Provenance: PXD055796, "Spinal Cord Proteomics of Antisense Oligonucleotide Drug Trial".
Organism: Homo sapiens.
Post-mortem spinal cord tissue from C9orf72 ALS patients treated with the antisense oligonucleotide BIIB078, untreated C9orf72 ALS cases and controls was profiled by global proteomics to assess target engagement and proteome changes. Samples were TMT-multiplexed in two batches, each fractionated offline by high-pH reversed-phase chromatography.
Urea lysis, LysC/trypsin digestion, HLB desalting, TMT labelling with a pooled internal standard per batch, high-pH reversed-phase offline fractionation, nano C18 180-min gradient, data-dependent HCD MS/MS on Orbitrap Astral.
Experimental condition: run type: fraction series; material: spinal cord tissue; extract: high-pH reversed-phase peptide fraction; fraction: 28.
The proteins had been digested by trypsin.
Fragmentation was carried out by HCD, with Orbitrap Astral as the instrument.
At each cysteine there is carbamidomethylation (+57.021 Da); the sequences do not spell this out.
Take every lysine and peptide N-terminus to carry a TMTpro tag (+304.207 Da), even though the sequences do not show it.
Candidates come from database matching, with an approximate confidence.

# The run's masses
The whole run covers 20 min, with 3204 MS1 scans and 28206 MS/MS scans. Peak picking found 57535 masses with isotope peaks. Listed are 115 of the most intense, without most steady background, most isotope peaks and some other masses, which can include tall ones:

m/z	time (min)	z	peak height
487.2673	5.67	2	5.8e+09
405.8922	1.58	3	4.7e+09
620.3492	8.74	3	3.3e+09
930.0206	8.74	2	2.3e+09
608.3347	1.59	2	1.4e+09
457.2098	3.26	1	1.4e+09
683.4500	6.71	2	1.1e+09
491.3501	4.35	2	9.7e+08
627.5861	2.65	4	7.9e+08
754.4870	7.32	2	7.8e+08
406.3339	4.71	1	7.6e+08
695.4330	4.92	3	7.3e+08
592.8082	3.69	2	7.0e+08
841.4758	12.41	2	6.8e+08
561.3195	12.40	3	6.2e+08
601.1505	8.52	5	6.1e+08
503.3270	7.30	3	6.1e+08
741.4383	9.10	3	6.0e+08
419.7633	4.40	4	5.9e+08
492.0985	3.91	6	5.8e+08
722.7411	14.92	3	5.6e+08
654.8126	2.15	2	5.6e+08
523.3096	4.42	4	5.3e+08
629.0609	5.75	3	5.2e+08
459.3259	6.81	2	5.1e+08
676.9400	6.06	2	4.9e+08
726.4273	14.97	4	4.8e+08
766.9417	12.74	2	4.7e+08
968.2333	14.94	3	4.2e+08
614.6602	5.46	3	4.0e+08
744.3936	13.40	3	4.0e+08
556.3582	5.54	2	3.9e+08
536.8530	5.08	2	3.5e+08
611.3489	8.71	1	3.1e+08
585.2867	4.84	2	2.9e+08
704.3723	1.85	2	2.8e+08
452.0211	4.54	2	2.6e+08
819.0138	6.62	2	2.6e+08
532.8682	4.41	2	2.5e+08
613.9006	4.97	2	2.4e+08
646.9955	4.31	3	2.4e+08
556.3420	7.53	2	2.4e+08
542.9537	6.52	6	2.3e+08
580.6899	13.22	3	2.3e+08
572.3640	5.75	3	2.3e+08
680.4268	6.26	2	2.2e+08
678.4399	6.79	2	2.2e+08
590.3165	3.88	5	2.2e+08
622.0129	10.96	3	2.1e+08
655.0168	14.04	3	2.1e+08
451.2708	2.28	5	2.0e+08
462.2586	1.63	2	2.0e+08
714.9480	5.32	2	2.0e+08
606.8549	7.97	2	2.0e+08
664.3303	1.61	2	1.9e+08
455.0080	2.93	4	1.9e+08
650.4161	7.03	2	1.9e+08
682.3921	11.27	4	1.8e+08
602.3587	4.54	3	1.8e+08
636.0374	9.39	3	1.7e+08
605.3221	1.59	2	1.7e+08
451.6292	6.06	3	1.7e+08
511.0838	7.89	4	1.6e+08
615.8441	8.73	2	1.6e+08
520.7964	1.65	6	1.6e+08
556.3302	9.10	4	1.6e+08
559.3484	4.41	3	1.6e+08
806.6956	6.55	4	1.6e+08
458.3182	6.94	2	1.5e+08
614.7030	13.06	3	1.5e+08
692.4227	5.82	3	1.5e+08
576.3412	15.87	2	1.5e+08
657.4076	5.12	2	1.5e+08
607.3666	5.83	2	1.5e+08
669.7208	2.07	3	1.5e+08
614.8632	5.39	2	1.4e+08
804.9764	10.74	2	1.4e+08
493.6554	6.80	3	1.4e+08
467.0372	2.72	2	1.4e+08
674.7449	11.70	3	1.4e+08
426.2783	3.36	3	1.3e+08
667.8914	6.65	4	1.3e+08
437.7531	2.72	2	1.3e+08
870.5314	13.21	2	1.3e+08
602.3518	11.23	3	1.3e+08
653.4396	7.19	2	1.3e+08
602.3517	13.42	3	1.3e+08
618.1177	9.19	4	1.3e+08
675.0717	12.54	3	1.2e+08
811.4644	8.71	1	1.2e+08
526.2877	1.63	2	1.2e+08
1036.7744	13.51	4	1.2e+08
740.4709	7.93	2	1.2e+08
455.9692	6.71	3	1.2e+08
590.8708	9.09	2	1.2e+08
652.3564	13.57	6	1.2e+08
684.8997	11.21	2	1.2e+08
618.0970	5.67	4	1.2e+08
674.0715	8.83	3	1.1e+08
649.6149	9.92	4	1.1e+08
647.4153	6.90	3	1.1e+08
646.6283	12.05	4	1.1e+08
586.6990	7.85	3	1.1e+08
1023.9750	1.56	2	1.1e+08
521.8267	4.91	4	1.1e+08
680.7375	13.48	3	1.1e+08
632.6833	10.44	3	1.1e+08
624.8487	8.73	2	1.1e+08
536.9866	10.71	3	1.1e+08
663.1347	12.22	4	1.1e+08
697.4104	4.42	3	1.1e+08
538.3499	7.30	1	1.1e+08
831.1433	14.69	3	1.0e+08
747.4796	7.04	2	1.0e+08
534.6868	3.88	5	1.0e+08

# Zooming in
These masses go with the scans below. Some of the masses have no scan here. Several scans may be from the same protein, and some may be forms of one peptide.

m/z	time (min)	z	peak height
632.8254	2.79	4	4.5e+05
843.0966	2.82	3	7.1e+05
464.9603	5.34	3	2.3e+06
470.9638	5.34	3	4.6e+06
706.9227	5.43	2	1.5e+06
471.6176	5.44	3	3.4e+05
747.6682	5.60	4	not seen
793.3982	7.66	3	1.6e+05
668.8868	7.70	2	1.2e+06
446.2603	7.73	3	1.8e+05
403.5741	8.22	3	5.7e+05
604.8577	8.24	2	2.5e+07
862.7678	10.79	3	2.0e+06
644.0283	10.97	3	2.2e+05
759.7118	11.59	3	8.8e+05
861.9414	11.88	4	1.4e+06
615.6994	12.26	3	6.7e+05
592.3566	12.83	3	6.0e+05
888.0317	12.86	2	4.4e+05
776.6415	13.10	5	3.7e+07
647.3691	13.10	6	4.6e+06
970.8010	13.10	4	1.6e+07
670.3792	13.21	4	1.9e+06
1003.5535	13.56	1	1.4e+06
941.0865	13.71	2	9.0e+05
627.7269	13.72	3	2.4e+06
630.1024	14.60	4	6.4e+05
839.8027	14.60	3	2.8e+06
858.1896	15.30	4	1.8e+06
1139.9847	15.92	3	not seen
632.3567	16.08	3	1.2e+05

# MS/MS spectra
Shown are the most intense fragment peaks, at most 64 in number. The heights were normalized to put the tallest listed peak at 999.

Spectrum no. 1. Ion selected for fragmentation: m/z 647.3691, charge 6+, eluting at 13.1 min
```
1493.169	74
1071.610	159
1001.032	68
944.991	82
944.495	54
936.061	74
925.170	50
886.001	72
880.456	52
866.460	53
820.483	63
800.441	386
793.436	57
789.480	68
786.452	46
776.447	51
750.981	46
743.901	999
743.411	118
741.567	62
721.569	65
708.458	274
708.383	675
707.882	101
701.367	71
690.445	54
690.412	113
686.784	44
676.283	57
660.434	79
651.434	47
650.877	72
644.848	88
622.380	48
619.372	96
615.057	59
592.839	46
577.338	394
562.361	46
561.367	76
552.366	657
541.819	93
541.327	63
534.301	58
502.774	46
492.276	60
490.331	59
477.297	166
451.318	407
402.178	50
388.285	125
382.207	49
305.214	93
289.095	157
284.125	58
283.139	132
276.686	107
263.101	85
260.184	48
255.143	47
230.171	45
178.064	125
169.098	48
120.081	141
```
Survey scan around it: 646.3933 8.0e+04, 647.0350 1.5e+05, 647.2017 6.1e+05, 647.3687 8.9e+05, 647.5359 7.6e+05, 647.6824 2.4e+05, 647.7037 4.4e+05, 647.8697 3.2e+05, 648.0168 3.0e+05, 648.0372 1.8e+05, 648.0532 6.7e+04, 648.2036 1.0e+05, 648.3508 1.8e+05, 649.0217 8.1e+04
Possible identities:
1. SKEEAFDAICQLVAGKEPANVGVTK via the M+1 peak 98%
What each peak is:
451.318 y1
552.366 y2
276.686 y2++
651.434 y3
708.458 y4
477.297 b3++
541.819 b4++
577.338 b5++
650.877 b6++
708.383 b7++
743.901 b8++
800.441 b9++
880.456 b10++
944.495 b11++
1001.032 b12++
690.445 y4-H2O
169.098 int(PA)
263.101 int(FD)
283.139 int(PAN)
289.095 int(CQ)
382.207 int(PANV)
402.178 int(ICQ)
490.331 int(GK)
561.367 int(AGK)
619.372 int(GKE)
660.434 int(VAGK)
690.412 int(AGKE)
120.081 F immonium
305.214 cleaved tag
944.991 b11++ 13C

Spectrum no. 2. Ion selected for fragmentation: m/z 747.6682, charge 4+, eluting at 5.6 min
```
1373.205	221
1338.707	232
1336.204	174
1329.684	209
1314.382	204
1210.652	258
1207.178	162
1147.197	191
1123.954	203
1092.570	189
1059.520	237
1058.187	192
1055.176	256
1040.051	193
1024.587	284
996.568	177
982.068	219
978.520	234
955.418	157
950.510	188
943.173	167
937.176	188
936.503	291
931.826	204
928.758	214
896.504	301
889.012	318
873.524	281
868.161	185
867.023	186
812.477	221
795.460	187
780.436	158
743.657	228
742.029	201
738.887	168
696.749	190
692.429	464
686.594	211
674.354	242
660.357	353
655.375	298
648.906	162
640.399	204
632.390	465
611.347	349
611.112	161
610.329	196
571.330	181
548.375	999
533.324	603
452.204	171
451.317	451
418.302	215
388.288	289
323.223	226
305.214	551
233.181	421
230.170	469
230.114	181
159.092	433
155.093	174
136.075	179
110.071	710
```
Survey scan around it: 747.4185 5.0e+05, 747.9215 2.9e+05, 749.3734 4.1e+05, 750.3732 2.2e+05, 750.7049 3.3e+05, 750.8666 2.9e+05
Possible identities:
1. LDVYTQWHQQSQSTKPK via the M+1 peak 99%
What each peak is:
451.317 y1
548.375 y2
648.906 y6++
692.429 y7++
889.012 y10++
982.068 y11++
418.302 b1
533.324 b2
632.390 b3
795.460 b4
896.504 b5
1210.652 b7
674.354 b8++
640.399 y6-NH3++
1329.684 b8-H2O
452.204 int(QWH)
110.071 H immonium
136.075 Y immonium
159.092 W immonium
305.214 cleaved tag

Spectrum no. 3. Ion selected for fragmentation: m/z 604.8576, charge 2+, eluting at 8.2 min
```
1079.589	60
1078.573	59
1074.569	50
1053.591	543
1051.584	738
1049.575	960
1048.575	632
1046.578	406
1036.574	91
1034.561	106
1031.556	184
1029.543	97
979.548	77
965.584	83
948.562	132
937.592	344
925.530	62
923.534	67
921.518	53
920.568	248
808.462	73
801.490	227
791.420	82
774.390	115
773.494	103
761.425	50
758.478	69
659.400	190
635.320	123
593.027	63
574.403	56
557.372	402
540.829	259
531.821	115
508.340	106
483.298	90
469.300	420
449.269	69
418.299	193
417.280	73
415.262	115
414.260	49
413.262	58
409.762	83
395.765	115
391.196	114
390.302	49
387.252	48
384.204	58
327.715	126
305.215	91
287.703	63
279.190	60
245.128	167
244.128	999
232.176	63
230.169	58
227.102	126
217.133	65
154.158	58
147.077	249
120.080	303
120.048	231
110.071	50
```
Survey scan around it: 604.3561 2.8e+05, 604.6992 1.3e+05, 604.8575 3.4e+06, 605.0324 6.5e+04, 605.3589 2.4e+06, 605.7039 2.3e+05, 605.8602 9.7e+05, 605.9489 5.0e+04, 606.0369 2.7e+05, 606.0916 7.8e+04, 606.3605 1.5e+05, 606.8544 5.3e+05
Possible identities:
1. IRPFFPQ 95%
What each peak is:
147.077 y1
244.128 y2
391.196 y3
635.320 y5
791.420 y6
418.299 b1
574.403 b2
409.762 b4++
965.584 b5
483.298 b5++
531.821 b6++
227.102 y2-NH3
774.390 y6-NH3
557.372 b2-NH3
801.490 b4-NH3
948.562 b5-NH3
390.302 a1
937.592 a5
120.080 F immonium
305.215 cleaved tag

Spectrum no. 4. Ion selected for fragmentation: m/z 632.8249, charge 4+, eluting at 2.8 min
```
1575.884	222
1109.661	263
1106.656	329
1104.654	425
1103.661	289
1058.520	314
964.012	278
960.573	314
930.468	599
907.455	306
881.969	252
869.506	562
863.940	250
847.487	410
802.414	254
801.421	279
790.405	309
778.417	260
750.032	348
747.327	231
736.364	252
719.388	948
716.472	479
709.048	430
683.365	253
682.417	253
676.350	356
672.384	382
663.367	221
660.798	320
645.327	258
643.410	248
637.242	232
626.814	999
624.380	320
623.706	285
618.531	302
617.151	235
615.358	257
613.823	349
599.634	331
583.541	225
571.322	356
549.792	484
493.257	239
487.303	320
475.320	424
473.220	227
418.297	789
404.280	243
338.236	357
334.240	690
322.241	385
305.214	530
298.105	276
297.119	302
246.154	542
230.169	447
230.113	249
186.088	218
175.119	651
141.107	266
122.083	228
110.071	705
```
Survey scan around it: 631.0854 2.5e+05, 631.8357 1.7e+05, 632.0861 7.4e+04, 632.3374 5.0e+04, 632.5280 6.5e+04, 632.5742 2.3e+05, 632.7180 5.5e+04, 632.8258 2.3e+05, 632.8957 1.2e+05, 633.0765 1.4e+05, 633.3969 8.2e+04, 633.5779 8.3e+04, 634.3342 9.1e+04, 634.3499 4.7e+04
Possible identities:
1. ADLDHQ(+0.98)RQVTQEEGQQLAR via the M+1 peak 55%
2. ADLDHQRQ(+0.98)VTQEEGQQLAR via the M+1 peak 30%
3. anything else 15%
What each peak is (first sequence):
175.119 y1
246.154 y2
487.303 y4
615.358 y5
672.384 y6
801.421 y7
930.468 y8
1058.520 y9
719.388 b4
493.257 b6++
863.940 b12++
626.814 b8-NH3++
676.350 b9-NH3++
790.405 b11-H2O++
110.071 H immonium
305.214 cleaved tag

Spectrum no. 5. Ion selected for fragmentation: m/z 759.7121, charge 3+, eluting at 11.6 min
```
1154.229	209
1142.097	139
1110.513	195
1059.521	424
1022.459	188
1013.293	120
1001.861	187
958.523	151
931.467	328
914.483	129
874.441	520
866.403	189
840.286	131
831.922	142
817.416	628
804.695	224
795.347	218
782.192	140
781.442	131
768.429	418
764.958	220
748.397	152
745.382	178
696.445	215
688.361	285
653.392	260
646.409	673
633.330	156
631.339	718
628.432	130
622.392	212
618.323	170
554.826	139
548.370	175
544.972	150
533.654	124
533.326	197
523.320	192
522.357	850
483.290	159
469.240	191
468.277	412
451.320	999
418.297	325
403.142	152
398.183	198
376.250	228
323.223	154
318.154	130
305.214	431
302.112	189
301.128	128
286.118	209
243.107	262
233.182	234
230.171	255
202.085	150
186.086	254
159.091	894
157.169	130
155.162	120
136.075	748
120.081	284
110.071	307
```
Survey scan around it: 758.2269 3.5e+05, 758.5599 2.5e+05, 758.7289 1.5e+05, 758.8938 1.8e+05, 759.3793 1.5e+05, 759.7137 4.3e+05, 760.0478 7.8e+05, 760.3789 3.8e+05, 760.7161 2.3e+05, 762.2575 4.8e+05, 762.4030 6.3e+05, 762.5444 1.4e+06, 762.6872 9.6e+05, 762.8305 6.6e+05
Possible identities:
1. YYWGGQYTWDMAK 99%
What each peak is:
451.320 y1
522.357 y2
653.392 y3
768.429 y4
468.277 b1
631.339 b2
817.416 b3
874.441 b4
931.467 b5
1059.521 b6
469.240 y5-NH3++
186.086 int(GQ)
243.107 int(GGQ)
301.128 int(WGG)
302.112 int(WD)
136.075 Y immonium
159.091 W immonium
305.214 cleaved tag

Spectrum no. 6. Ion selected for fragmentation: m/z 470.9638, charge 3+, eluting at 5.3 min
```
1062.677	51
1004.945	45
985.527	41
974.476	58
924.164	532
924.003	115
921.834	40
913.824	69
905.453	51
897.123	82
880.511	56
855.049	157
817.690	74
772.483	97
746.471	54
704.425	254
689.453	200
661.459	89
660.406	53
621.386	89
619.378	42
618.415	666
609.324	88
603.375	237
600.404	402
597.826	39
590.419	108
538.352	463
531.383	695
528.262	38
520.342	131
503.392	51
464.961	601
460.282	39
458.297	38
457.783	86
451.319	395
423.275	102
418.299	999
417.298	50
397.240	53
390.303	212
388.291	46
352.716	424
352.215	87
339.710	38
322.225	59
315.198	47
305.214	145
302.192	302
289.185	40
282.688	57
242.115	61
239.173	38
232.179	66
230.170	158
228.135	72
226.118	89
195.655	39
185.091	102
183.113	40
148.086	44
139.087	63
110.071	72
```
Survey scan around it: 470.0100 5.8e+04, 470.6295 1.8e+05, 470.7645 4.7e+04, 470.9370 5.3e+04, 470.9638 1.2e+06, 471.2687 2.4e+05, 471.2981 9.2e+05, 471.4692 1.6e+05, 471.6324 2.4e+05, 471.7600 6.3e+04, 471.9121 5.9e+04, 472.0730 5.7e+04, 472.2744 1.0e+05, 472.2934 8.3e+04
Possible identities:
1. LLSPGTSK 99%
What each peak is:
451.319 y1
538.352 y2
397.240 y5++
880.511 y6
418.299 b1
531.383 b2
618.415 b3
772.483 b5
520.342 y2-H2O
621.386 y3-H2O
339.710 y4-H2O++
600.404 b3-H2O
390.303 a1
503.392 a2
590.419 a3
464.961 p-H2O+++
185.091 int(SP)
242.115 int(SPG)
305.214 cleaved tag

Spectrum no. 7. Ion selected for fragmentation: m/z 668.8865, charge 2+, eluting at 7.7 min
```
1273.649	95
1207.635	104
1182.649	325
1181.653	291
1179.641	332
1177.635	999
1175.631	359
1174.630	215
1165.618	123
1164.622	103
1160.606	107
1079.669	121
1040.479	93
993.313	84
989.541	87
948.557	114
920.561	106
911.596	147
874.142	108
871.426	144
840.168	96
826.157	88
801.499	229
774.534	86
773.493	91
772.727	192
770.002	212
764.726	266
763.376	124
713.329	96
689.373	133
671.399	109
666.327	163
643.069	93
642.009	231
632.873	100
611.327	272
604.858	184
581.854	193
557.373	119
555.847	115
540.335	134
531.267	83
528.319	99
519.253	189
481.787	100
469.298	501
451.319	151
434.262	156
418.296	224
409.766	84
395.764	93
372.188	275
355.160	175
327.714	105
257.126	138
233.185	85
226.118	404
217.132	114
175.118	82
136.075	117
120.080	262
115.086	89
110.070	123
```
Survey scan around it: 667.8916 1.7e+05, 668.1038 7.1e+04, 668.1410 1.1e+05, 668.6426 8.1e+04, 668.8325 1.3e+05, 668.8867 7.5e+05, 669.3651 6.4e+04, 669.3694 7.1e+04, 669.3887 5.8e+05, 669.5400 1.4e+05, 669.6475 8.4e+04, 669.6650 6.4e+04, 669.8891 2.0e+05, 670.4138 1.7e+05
Compared with scan 3, the neutral mass is about 128.06 Da heavier. The peaks in common include that scan's b1 and b4++. Shifted by that mass: that scan's y2 to 372.188 (y3 here), y3 to 519.253 (y4 here), y5 to 763.376 (y6 here).
Possible identities:
1. IRPFFPQQ 98%
What each peak is:
372.188 y3
519.253 y4
666.327 y5
763.376 y6
418.296 b1
409.766 b4++
257.126 y2-H2O
355.160 y3-NH3
557.373 b2-NH3
801.499 b4-NH3
948.557 b5-NH3
120.080 F immonium

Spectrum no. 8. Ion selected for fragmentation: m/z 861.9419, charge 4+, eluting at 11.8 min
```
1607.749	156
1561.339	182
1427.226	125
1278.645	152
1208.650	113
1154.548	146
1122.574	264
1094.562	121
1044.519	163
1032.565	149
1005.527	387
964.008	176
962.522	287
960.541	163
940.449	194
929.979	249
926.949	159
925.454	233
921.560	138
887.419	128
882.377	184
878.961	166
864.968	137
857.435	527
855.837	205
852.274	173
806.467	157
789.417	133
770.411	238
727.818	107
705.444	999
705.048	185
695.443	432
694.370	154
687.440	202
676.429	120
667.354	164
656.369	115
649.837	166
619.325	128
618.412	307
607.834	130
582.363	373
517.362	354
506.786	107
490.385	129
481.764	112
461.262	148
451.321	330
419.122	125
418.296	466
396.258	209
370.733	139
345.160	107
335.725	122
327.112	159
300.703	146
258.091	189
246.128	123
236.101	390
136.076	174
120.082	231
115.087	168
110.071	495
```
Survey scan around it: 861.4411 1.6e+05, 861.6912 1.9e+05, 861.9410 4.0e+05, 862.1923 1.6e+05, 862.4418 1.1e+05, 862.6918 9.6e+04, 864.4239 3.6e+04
Possible identities:
1. LVTSPCCIVTSTYGWTANM(+15.99)ERIMK via the M+2 peak 85%
2. anything else 15%
What each peak is:
451.321 y1
582.363 y2
695.443 y3
418.296 b1
517.362 b2
618.412 b3
705.444 b4
962.522 b6
1122.574 b7
687.440 b4-H2O
1094.562 a7
136.076 Y immonium

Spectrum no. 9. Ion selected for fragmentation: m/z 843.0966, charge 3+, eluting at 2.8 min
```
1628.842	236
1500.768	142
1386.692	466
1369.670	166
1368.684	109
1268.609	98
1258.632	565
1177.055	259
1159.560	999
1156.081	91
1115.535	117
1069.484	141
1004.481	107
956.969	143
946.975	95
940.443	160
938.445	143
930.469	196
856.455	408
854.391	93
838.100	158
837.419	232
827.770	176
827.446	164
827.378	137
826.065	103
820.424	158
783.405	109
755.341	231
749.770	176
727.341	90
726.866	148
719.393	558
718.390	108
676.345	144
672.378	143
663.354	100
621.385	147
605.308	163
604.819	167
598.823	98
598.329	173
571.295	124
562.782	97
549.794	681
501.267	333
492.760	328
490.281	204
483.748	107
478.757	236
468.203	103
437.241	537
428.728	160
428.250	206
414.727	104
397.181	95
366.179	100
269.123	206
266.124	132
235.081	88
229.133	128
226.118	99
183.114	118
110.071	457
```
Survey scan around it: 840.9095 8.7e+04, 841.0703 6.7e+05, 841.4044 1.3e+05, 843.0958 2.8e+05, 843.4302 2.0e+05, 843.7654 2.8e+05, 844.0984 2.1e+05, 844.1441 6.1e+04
Possible identities:
1. ADLDHQR(+0.98)QVTQEEGQQLAR 90%
What each peak is:
672.378 y6
930.469 y8
1159.560 y10
1258.632 y11
1386.692 y12
719.393 b4
856.455 b5
428.728 b5++
492.760 b6++
571.295 b7++
956.969 b14++
229.133 y2-NH3
598.329 y5-NH3
783.405 y7-H2O
1368.684 y12-H2O
1369.670 y12-NH3
483.748 b6-H2O++
562.782 b7-NH3++
676.345 b9-NH3++
726.866 b10-NH3++
837.419 p-NH3+++
266.124 int(HQ)
366.179 int(LDH)
110.071 H immonium

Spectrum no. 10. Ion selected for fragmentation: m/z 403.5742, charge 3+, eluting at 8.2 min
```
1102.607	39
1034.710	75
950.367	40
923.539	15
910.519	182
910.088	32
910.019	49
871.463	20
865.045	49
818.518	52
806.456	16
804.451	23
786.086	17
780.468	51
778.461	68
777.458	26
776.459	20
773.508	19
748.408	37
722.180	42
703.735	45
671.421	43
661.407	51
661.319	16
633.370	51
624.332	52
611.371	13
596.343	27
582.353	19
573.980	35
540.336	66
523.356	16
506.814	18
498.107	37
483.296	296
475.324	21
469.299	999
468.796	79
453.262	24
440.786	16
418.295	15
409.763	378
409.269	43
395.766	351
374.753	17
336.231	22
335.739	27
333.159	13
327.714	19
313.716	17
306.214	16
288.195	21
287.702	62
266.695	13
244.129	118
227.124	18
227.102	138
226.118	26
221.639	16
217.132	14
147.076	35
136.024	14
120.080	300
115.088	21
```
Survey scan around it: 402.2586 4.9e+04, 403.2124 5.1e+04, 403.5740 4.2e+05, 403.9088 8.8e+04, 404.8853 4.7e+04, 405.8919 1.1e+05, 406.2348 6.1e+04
Same neutral mass as scan 3, in a different charge state and at about the same time. Recurring here: scan 3's b1, b4++, b5++, y1 and y2.
Possible identities:
1. IRPFFPQ 98%
What each peak is:
147.076 y1
244.129 y2
418.295 b1
287.702 b2++
336.231 b3++
818.518 b4
409.763 b4++
483.296 b5++
226.118 y2-H2O
227.102 y2-NH3
327.714 b3-NH3++
120.080 F immonium

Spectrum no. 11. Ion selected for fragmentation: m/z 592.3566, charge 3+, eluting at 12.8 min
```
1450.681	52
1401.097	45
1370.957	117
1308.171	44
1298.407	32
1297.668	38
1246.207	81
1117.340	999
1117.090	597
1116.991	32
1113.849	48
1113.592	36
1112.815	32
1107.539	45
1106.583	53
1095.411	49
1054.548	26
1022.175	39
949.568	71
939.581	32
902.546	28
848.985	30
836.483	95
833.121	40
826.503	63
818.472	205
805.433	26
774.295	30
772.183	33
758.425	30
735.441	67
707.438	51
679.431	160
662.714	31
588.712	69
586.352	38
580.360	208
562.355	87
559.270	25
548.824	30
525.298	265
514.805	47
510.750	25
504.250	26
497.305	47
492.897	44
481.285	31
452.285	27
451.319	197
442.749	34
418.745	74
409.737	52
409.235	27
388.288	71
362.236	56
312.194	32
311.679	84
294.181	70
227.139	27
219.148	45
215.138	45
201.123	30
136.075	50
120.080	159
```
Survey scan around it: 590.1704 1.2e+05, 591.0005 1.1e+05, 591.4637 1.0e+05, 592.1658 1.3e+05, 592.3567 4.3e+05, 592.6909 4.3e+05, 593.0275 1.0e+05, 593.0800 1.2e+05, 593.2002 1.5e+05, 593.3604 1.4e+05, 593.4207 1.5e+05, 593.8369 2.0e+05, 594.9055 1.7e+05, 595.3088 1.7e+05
Possible identities:
1. GYPITLFVEK 99%
What each peak is:
451.319 y1
580.360 y2
679.431 y3
826.503 y4
939.581 y5
362.236 b1
525.298 b2
735.441 b4
836.483 b5
949.568 b6
562.355 y2-H2O
818.472 b5-H2O
497.305 a2
707.438 a4
586.352 p-H2O+++
294.181 int(PIT-H2O)
312.194 int(PIT)
120.080 F immonium
136.075 Y immonium

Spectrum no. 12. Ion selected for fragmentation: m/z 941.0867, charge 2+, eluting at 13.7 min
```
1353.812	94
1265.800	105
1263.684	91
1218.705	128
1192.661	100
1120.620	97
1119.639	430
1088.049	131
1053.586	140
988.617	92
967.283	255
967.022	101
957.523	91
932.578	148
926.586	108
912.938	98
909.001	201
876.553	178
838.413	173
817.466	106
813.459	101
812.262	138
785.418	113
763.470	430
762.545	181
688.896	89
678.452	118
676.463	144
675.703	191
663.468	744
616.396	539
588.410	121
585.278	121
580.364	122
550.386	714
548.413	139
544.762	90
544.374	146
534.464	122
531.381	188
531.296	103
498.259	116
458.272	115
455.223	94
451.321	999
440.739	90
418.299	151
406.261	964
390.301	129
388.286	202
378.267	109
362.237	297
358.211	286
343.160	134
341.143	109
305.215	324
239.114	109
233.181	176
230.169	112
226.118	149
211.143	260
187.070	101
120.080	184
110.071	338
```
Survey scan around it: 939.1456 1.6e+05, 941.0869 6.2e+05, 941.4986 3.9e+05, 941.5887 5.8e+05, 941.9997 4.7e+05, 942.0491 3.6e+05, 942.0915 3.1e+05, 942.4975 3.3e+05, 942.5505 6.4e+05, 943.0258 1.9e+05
Possible identities:
1. TPIFLNEVLVK 99%
What each peak is:
451.321 y1
550.386 y2
663.468 y3
762.545 y4
1265.800 y8
406.261 b1
616.396 b3
763.470 b4
876.553 b5
1119.639 b7
1218.705 b8
988.617 y6-NH3
378.267 a1
588.410 a3
932.578 p-NH3++
211.143 int(PI)
343.160 int(NEV)
358.211 int(PIF)
120.080 F immonium
305.215 cleaved tag

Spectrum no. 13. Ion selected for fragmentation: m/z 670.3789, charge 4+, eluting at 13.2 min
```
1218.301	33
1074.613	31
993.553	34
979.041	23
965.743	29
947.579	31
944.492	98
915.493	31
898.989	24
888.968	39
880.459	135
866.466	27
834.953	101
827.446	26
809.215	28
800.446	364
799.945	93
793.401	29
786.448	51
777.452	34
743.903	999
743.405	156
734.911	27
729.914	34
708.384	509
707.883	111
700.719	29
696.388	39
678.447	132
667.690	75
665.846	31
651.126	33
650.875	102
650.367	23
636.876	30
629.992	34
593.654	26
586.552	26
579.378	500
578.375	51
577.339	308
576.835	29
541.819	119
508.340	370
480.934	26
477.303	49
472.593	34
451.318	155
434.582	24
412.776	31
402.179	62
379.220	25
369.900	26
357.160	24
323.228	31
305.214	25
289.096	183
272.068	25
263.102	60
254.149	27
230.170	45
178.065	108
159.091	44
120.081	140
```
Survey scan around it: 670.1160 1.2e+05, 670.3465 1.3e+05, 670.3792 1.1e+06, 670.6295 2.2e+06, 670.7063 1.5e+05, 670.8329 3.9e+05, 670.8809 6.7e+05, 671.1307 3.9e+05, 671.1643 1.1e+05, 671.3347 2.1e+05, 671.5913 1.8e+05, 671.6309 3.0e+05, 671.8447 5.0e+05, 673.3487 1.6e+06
Possible identities:
1. SKEEAFDAICQLVAGK 99%
What each peak is:
451.318 y1
508.340 y2
579.378 y3
678.447 y4
412.776 b2++
477.303 b3++
541.819 b4++
577.339 b5++
650.875 b6++
708.384 b7++
743.903 b8++
800.446 b9++
880.459 b10++
944.492 b11++
263.102 int(FD)
289.096 int(CQ)
402.179 int(ICQ)
120.081 F immonium
305.214 cleaved tag

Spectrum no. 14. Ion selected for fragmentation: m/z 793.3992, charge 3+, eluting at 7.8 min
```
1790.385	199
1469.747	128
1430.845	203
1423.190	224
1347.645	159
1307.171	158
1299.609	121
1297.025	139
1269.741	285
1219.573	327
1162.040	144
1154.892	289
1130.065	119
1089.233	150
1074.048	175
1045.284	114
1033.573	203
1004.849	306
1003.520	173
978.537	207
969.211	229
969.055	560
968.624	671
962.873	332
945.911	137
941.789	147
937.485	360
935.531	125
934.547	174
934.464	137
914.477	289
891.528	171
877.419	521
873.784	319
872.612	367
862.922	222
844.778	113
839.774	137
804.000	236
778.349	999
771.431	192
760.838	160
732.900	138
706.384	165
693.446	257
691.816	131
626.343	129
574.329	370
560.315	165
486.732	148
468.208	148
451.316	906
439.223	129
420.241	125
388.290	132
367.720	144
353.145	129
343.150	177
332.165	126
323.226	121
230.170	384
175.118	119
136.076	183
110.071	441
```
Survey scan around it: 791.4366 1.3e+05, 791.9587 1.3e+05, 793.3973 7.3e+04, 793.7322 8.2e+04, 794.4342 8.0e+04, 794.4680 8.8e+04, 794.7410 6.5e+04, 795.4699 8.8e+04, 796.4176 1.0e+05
Possible identities:
1. DNEN(+0.98)VVNEYSSELEK 60%
2. DN(+0.98)ENVVNEYSSELEK 5%
3. anything else 35%
What each peak is (first sequence):
451.316 y1
693.446 y3
420.241 b1
778.349 b4
877.419 b5
1219.573 b8
978.537 y6-H2O
136.076 Y immonium

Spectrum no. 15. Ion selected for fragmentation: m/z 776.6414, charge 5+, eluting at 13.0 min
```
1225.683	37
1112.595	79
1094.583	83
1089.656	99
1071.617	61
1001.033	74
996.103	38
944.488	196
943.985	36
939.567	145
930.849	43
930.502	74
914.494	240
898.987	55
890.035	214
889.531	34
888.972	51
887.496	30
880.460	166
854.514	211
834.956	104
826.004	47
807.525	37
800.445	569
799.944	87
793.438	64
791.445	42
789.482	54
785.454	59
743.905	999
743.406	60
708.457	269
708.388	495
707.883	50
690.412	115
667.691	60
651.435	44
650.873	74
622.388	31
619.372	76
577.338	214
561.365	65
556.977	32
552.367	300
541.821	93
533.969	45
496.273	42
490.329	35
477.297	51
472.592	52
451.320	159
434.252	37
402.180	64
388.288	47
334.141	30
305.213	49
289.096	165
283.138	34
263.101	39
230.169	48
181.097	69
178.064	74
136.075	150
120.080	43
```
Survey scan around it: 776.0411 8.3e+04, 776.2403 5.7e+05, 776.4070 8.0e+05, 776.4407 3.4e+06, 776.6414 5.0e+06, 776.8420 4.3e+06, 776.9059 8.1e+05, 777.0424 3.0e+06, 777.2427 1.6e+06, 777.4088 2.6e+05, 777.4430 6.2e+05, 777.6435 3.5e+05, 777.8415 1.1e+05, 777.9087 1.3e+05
Possible identities:
1. SKEEAFDAICQLVAGKEPANVGVTK via the M+1 peak 99%
What each peak is:
451.320 y1
552.367 y2
651.435 y3
708.457 y4
807.525 y5
1089.656 y8
826.004 y10++
854.514 y11++
890.035 y12++
939.567 y13++
996.103 y14++
477.297 b3++
541.821 b4++
577.338 b5++
650.873 b6++
708.388 b7++
743.905 b8++
800.445 b9++
880.460 b10++
944.488 b11++
1001.033 b12++
887.496 b16+++
791.445 b9-H2O++
263.101 int(FD)
283.138 int(PAN)
289.096 int(CQ)
334.141 int(AFD)
402.180 int(ICQ)
490.329 int(GK)
561.365 int(AGK)
619.372 int(GKE)
690.412 int(AGKE)
120.080 F immonium
305.213 cleaved tag

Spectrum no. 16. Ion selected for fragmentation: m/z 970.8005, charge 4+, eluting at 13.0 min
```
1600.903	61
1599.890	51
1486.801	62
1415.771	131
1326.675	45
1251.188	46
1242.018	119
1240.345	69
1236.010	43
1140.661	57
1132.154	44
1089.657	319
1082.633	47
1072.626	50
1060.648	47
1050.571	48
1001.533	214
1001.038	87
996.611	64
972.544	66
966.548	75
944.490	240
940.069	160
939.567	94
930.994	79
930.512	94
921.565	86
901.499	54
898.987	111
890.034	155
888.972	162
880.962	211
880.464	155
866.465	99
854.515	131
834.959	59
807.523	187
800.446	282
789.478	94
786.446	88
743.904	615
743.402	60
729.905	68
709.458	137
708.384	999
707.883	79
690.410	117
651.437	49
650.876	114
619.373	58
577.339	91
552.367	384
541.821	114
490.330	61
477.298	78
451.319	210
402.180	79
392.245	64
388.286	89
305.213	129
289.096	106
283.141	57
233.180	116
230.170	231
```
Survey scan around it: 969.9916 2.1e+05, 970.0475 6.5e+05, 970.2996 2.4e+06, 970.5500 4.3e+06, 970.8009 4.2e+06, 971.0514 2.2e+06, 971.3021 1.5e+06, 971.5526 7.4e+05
Possible identities:
1. SKEEAFDAICQLVAGKEPANVGVTK via the M+2 peak 99%
What each peak is:
451.319 y1
552.367 y2
651.437 y3
807.523 y5
921.565 y6
1089.657 y8
854.515 y11++
890.034 y12++
939.567 y13++
392.245 b1
477.298 b3++
1082.633 b4
541.821 b4++
577.339 b5++
650.876 b6++
1415.771 b7
708.384 b7++
1486.801 b8
743.904 b8++
1599.890 b9
800.446 b9++
880.464 b10++
944.490 b11++
1001.038 b12++
1050.571 b13++
930.512 b17+++
1072.626 y8-NH3
283.141 int(PAN)
289.096 int(CQ)
402.180 int(ICQ)
490.330 int(GK)
619.373 int(GKE)
690.410 int(AGKE)
305.213 cleaved tag
880.962 b10++ 13C
940.069 y13++ 13C
1001.533 b12++ 13C
1600.903 b9 13C

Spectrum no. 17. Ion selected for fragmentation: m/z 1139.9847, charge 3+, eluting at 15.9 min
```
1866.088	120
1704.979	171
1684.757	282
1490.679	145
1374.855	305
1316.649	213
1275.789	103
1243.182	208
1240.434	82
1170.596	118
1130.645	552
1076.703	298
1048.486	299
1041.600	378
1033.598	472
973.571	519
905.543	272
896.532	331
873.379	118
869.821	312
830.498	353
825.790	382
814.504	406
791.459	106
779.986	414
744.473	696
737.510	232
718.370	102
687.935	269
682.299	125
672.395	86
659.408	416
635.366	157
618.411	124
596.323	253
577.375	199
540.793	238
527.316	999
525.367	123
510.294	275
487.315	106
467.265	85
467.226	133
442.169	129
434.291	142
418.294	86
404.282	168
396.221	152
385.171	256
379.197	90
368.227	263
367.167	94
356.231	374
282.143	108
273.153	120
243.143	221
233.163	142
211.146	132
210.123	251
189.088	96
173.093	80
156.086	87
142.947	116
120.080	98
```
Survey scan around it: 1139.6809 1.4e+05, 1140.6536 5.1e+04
Possible identities:
1. KPEIAQVIASYTATGPEQLTLAPGQLI 90%
What each peak is:
527.316 y5
737.510 b1
1076.703 b4
1275.789 b6
1374.855 b7
687.935 b7++
744.473 b8++
779.986 b9++
1041.600 b14++
510.294 y5-NH3
814.504 b10-H2O++
896.532 b11-NH3++
385.171 int(TGPE)
396.221 int(PGQL)

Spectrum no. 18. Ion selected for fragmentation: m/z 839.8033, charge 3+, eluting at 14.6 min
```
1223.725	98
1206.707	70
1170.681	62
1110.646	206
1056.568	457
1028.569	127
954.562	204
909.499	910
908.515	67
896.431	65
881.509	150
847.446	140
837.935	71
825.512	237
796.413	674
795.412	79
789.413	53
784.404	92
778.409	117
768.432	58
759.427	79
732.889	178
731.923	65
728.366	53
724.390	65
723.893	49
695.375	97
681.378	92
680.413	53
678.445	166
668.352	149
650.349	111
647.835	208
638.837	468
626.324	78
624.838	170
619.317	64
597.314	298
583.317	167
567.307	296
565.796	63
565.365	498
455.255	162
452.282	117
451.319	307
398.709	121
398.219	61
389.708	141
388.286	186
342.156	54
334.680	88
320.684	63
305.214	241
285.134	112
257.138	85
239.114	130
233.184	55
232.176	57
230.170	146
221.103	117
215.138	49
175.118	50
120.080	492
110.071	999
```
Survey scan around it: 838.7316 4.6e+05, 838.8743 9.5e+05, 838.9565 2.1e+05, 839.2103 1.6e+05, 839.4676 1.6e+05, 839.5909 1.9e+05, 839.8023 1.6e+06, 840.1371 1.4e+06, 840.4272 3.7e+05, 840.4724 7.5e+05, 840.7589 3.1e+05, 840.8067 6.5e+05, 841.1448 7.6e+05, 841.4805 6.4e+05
Possible identities:
1. FDTQLFHTIGVEFLNK 99%
What each peak is:
451.319 y1
565.365 y2
678.445 y3
825.512 y4
954.562 y5
1110.646 y7
1223.725 y8
452.282 b1
567.307 b2
668.352 b3
796.413 b4
909.499 b5
1056.568 b6
597.314 b7++
647.835 b8++
732.889 b10++
1206.707 y8-NH3
650.349 b3-H2O
778.409 b4-H2O
638.837 b8-H2O++
695.375 b9-H2O++
723.893 b10-H2O++
724.390 b10-NH3++
837.935 b12-H2O++
1028.569 a6
215.138 int(TI)
221.103 int(HT-H2O)
239.114 int(HT)
257.138 int(FH-CO)
285.134 int(FH)
398.219 int(LFH)
110.071 H immonium
120.080 F immonium
305.214 cleaved tag

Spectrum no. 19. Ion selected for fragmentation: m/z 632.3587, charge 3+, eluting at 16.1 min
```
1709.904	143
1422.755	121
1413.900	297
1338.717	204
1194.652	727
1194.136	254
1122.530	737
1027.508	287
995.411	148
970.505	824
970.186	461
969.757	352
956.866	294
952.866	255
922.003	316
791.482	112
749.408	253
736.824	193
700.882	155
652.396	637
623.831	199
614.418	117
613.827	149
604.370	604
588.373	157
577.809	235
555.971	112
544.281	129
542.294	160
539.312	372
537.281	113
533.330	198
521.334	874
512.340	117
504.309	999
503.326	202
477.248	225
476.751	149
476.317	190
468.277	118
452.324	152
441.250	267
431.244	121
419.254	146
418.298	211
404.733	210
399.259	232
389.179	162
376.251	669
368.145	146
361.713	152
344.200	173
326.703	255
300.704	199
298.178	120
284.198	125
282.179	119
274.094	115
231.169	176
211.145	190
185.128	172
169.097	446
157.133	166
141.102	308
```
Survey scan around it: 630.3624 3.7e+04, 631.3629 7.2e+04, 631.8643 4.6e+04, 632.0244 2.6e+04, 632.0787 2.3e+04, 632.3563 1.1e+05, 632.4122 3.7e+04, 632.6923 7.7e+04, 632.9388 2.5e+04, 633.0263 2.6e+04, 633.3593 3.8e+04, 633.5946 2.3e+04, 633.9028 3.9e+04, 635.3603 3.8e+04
Possible identities:
1. YAICSALAASALPALV 90%
What each peak is:
231.169 y2
399.259 y4
512.340 y5
468.277 b1
539.312 b2
652.396 b3
284.198 y3-H2O

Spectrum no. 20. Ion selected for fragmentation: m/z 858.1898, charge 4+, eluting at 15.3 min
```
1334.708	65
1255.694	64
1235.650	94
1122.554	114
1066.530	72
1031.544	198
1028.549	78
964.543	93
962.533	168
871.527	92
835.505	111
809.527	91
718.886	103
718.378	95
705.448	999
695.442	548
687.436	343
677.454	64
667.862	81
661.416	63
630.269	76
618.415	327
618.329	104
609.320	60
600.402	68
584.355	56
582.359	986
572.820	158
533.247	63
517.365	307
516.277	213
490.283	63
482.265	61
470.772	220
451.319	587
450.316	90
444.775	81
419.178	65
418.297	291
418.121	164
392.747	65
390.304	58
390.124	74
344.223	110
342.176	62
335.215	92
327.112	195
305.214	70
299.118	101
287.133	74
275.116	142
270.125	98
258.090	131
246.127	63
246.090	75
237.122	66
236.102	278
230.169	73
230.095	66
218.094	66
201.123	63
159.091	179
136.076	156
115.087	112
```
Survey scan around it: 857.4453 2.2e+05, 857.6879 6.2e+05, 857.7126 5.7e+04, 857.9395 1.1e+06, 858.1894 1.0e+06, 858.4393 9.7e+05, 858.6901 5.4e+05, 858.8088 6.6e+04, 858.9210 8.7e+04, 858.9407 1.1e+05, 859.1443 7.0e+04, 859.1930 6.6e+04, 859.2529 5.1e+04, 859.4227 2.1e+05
Possible identities:
1. LVTSPCCIVTSTYGWTAN(+0.98)MERIMK via the M+2 peak 85%
2. LVTSPCCIVTSTYGWTANMERIMK via the M+3 peak 5%
What each peak is (first sequence):
451.319 y1
582.359 y2
695.442 y3
418.297 b1
517.365 b2
618.415 b3
705.448 b4
962.533 b6
1122.554 b7
1235.650 b8
1334.708 b9
600.402 b3-H2O
687.436 b4-H2O
390.304 a1
677.454 a4
201.123 int(VT)
230.095 int(PC-CO)
258.090 int(PC)
418.121 int(PCC)
630.269 int(PCCIV)
136.076 Y immonium
159.091 W immonium
305.214 cleaved tag

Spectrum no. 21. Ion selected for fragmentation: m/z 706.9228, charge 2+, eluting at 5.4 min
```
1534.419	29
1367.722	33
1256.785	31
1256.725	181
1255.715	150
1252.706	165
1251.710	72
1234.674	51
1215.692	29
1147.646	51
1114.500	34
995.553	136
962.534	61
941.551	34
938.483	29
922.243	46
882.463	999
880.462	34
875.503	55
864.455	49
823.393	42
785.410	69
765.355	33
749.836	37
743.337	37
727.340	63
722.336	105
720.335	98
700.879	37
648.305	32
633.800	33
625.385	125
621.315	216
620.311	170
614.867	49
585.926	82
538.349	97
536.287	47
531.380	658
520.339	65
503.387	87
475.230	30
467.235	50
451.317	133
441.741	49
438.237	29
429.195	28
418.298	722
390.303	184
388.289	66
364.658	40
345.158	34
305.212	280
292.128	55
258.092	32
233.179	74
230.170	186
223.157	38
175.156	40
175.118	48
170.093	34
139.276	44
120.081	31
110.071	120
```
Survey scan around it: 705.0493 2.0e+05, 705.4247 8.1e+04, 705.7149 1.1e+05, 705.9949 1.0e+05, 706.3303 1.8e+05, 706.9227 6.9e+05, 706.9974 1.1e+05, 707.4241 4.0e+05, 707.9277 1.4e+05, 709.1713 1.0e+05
Possible identities:
1. LLPCSSK 99%
What each peak is:
451.317 y1
538.349 y2
625.385 y3
785.410 y4
882.463 y5
441.741 y5++
995.553 y6
418.298 b1
531.380 b2
875.503 b5
962.534 b6
520.339 y2-H2O
864.455 y5-H2O
390.303 a1
503.387 a2
258.092 int(PC)
305.212 cleaved tag

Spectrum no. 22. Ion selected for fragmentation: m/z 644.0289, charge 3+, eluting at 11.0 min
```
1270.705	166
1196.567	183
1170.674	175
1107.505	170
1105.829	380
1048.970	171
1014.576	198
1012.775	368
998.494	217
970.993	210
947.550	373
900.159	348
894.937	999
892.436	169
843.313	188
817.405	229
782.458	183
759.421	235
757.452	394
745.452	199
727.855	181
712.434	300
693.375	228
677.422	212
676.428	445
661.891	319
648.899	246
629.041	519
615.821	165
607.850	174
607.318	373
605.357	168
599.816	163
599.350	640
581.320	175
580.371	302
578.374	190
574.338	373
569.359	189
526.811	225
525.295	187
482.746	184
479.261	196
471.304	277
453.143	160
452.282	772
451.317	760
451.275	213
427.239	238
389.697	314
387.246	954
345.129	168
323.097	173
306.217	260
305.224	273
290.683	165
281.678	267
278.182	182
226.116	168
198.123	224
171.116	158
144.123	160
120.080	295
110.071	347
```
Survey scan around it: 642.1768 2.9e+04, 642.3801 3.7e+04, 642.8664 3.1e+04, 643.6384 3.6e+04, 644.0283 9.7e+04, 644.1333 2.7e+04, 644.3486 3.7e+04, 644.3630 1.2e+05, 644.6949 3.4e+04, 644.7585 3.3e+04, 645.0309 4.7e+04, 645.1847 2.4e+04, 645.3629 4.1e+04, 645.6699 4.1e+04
Possible identities:
1. FFIVACDPPQK 99%
What each peak is:
451.317 y1
676.428 y3
387.246 y4++
452.282 b1
599.350 b2
712.434 b3
281.678 y2-NH3++
120.080 F immonium

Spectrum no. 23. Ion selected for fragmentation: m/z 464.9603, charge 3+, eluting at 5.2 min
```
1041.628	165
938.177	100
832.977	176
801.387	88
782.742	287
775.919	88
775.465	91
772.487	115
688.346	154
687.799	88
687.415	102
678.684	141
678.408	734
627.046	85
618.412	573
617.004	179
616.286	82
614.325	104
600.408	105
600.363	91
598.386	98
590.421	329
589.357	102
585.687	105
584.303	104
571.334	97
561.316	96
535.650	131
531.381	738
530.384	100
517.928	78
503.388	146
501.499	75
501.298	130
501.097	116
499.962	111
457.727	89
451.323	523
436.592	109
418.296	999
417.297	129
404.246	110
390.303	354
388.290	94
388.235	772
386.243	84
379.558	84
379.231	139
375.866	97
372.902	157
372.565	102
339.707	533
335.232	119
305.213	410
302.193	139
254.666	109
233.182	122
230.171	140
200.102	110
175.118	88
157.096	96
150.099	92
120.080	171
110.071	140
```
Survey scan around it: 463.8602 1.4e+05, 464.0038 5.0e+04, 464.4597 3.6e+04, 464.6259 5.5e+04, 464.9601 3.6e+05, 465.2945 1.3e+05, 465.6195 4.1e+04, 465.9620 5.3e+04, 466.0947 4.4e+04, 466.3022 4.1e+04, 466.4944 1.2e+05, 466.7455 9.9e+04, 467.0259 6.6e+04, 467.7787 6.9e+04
Compared with scan 6, the neutral mass is about 18.01 Da lighter. Recurring here: scan 6's b1, b2, b3, b5 and y1. Shifted by that mass, divided by the ion's charge: that scan's y5++ to 388.235.
Possible identities:
1. LLSPGT(-18.01)SK 55%
2. LLSPGTS(-18.01)K 35%
What each peak is (first sequence):
451.323 y1
678.408 y4
339.707 y4++
775.465 y5
388.235 y5++
418.296 b1
531.381 b2
618.412 b3
772.487 b5
302.193 y3-H2O++
379.231 y5-H2O++
600.408 b3-H2O
390.303 a1
503.388 a2
590.421 a3
305.213 cleaved tag

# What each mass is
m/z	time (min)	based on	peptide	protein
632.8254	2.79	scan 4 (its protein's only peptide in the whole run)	ADLDHQ(+0.98)RQVTQEEGQQLAR via the M+1 peak (uncertain)	RRAS2 (rests on one peptide)
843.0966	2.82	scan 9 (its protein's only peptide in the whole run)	ADLDHQR(+0.98)QVTQEEGQQLAR	RRAS2 (rests on one peptide)
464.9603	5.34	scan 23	LLSPGT(-18.01)SK (site uncertain)	ITSN1
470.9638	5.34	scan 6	LLSPGTSK	ITSN1
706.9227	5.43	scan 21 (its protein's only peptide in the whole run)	LLPCSSK	PIGT (rests on one peptide)
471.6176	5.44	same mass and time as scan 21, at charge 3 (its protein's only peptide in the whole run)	LLPCSSK	PIGT (rests on one peptide)
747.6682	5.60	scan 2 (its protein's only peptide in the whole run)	LDVYTQWHQQSQSTKPK via the M+1 peak	PALLD (rests on one peptide)
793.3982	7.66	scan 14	DNEN(+0.98)VVNEYSSELEK (uncertain)	FGB, if the peptide is right
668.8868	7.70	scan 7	IRPFFPQQ	FGB
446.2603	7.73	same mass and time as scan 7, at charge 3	IRPFFPQQ	FGB
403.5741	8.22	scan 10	IRPFFPQ	FGB
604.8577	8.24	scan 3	IRPFFPQ	FGB
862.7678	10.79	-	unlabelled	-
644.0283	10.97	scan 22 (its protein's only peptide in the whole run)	FFIVACDPPQK	RNASE6 (rests on one peptide)
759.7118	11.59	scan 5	YYWGGQYTWDMAK	FGB
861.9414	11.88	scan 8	LVTSPCCIVTSTYGWTANM(+15.99)ERIMK via the M+2 peak	HSP90AA1
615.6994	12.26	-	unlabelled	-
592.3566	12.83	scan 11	GYPITLFVEK	HSP90AA1 (or a close relative)
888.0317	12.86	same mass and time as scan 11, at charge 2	GYPITLFVEK	HSP90AA1 (or a close relative)
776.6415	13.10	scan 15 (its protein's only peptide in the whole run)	SKEEAFDAICQLVAGKEPANVGVTK via the M+1 peak	TPPP3 (rests on one peptide)
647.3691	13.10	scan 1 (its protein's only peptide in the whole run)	SKEEAFDAICQLVAGKEPANVGVTK via the M+1 peak	TPPP3 (rests on one peptide)
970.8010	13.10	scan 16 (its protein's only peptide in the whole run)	SKEEAFDAICQLVAGKEPANVGVTK via the M+2 peak	TPPP3 (rests on one peptide)
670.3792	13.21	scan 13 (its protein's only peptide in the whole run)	SKEEAFDAICQLVAGK	TPPP3 (rests on one peptide)
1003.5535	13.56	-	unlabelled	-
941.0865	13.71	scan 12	TPIFLNEVLVK	ITSN1 (or a close relative)
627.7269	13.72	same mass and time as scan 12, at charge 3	TPIFLNEVLVK	ITSN1 (or a close relative)
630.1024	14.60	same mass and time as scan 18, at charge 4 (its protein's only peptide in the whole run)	FDTQLFHTIGVEFLNK	RAB9A (rests on one peptide)
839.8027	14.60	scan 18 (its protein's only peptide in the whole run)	FDTQLFHTIGVEFLNK	RAB9A (rests on one peptide)
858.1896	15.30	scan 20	LVTSPCCIVTSTYGWTAN(+0.98)MERIMK via the M+2 peak	HSP90AA1
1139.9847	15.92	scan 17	KPEIAQVIASYTATGPEQLTLAPGQLI	ITSN1
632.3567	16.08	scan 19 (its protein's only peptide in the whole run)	YAICSALAASALPALV	RPL4 (rests on one peptide)

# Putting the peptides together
- Scans 1, 13, 15 and 16: 2 peptides of Tubulin polymerization-promoting protein family member 3 (TPPP3, Q9BW30). These scans cover residues 91-115 of its 176 residues.
- Scans 3, 5, 7 and 10: 3 peptides of Fibrinogen beta chain (FGB, P02675). These scans cover residues 446-458 and 484-491 of its 491 residues. Scan 14 may belong here too.
- Scans 6, 12, 17 and 23: 3 peptides of Intersectin-1 (ITSN1, Q15811). These scans cover residues 1075-1101, 1135-1142 and 1518-1528 of its 1721 residues. 1 of the peptides could also come from a close relative.
- Scans 8, 11 and 20: 2 peptides of Heat shock protein HSP 90-alpha (HSP90AA1, P07900). These scans cover residues 215-224 and 592-615 of its 732 residues. 1 of the peptides could also come from a close relative.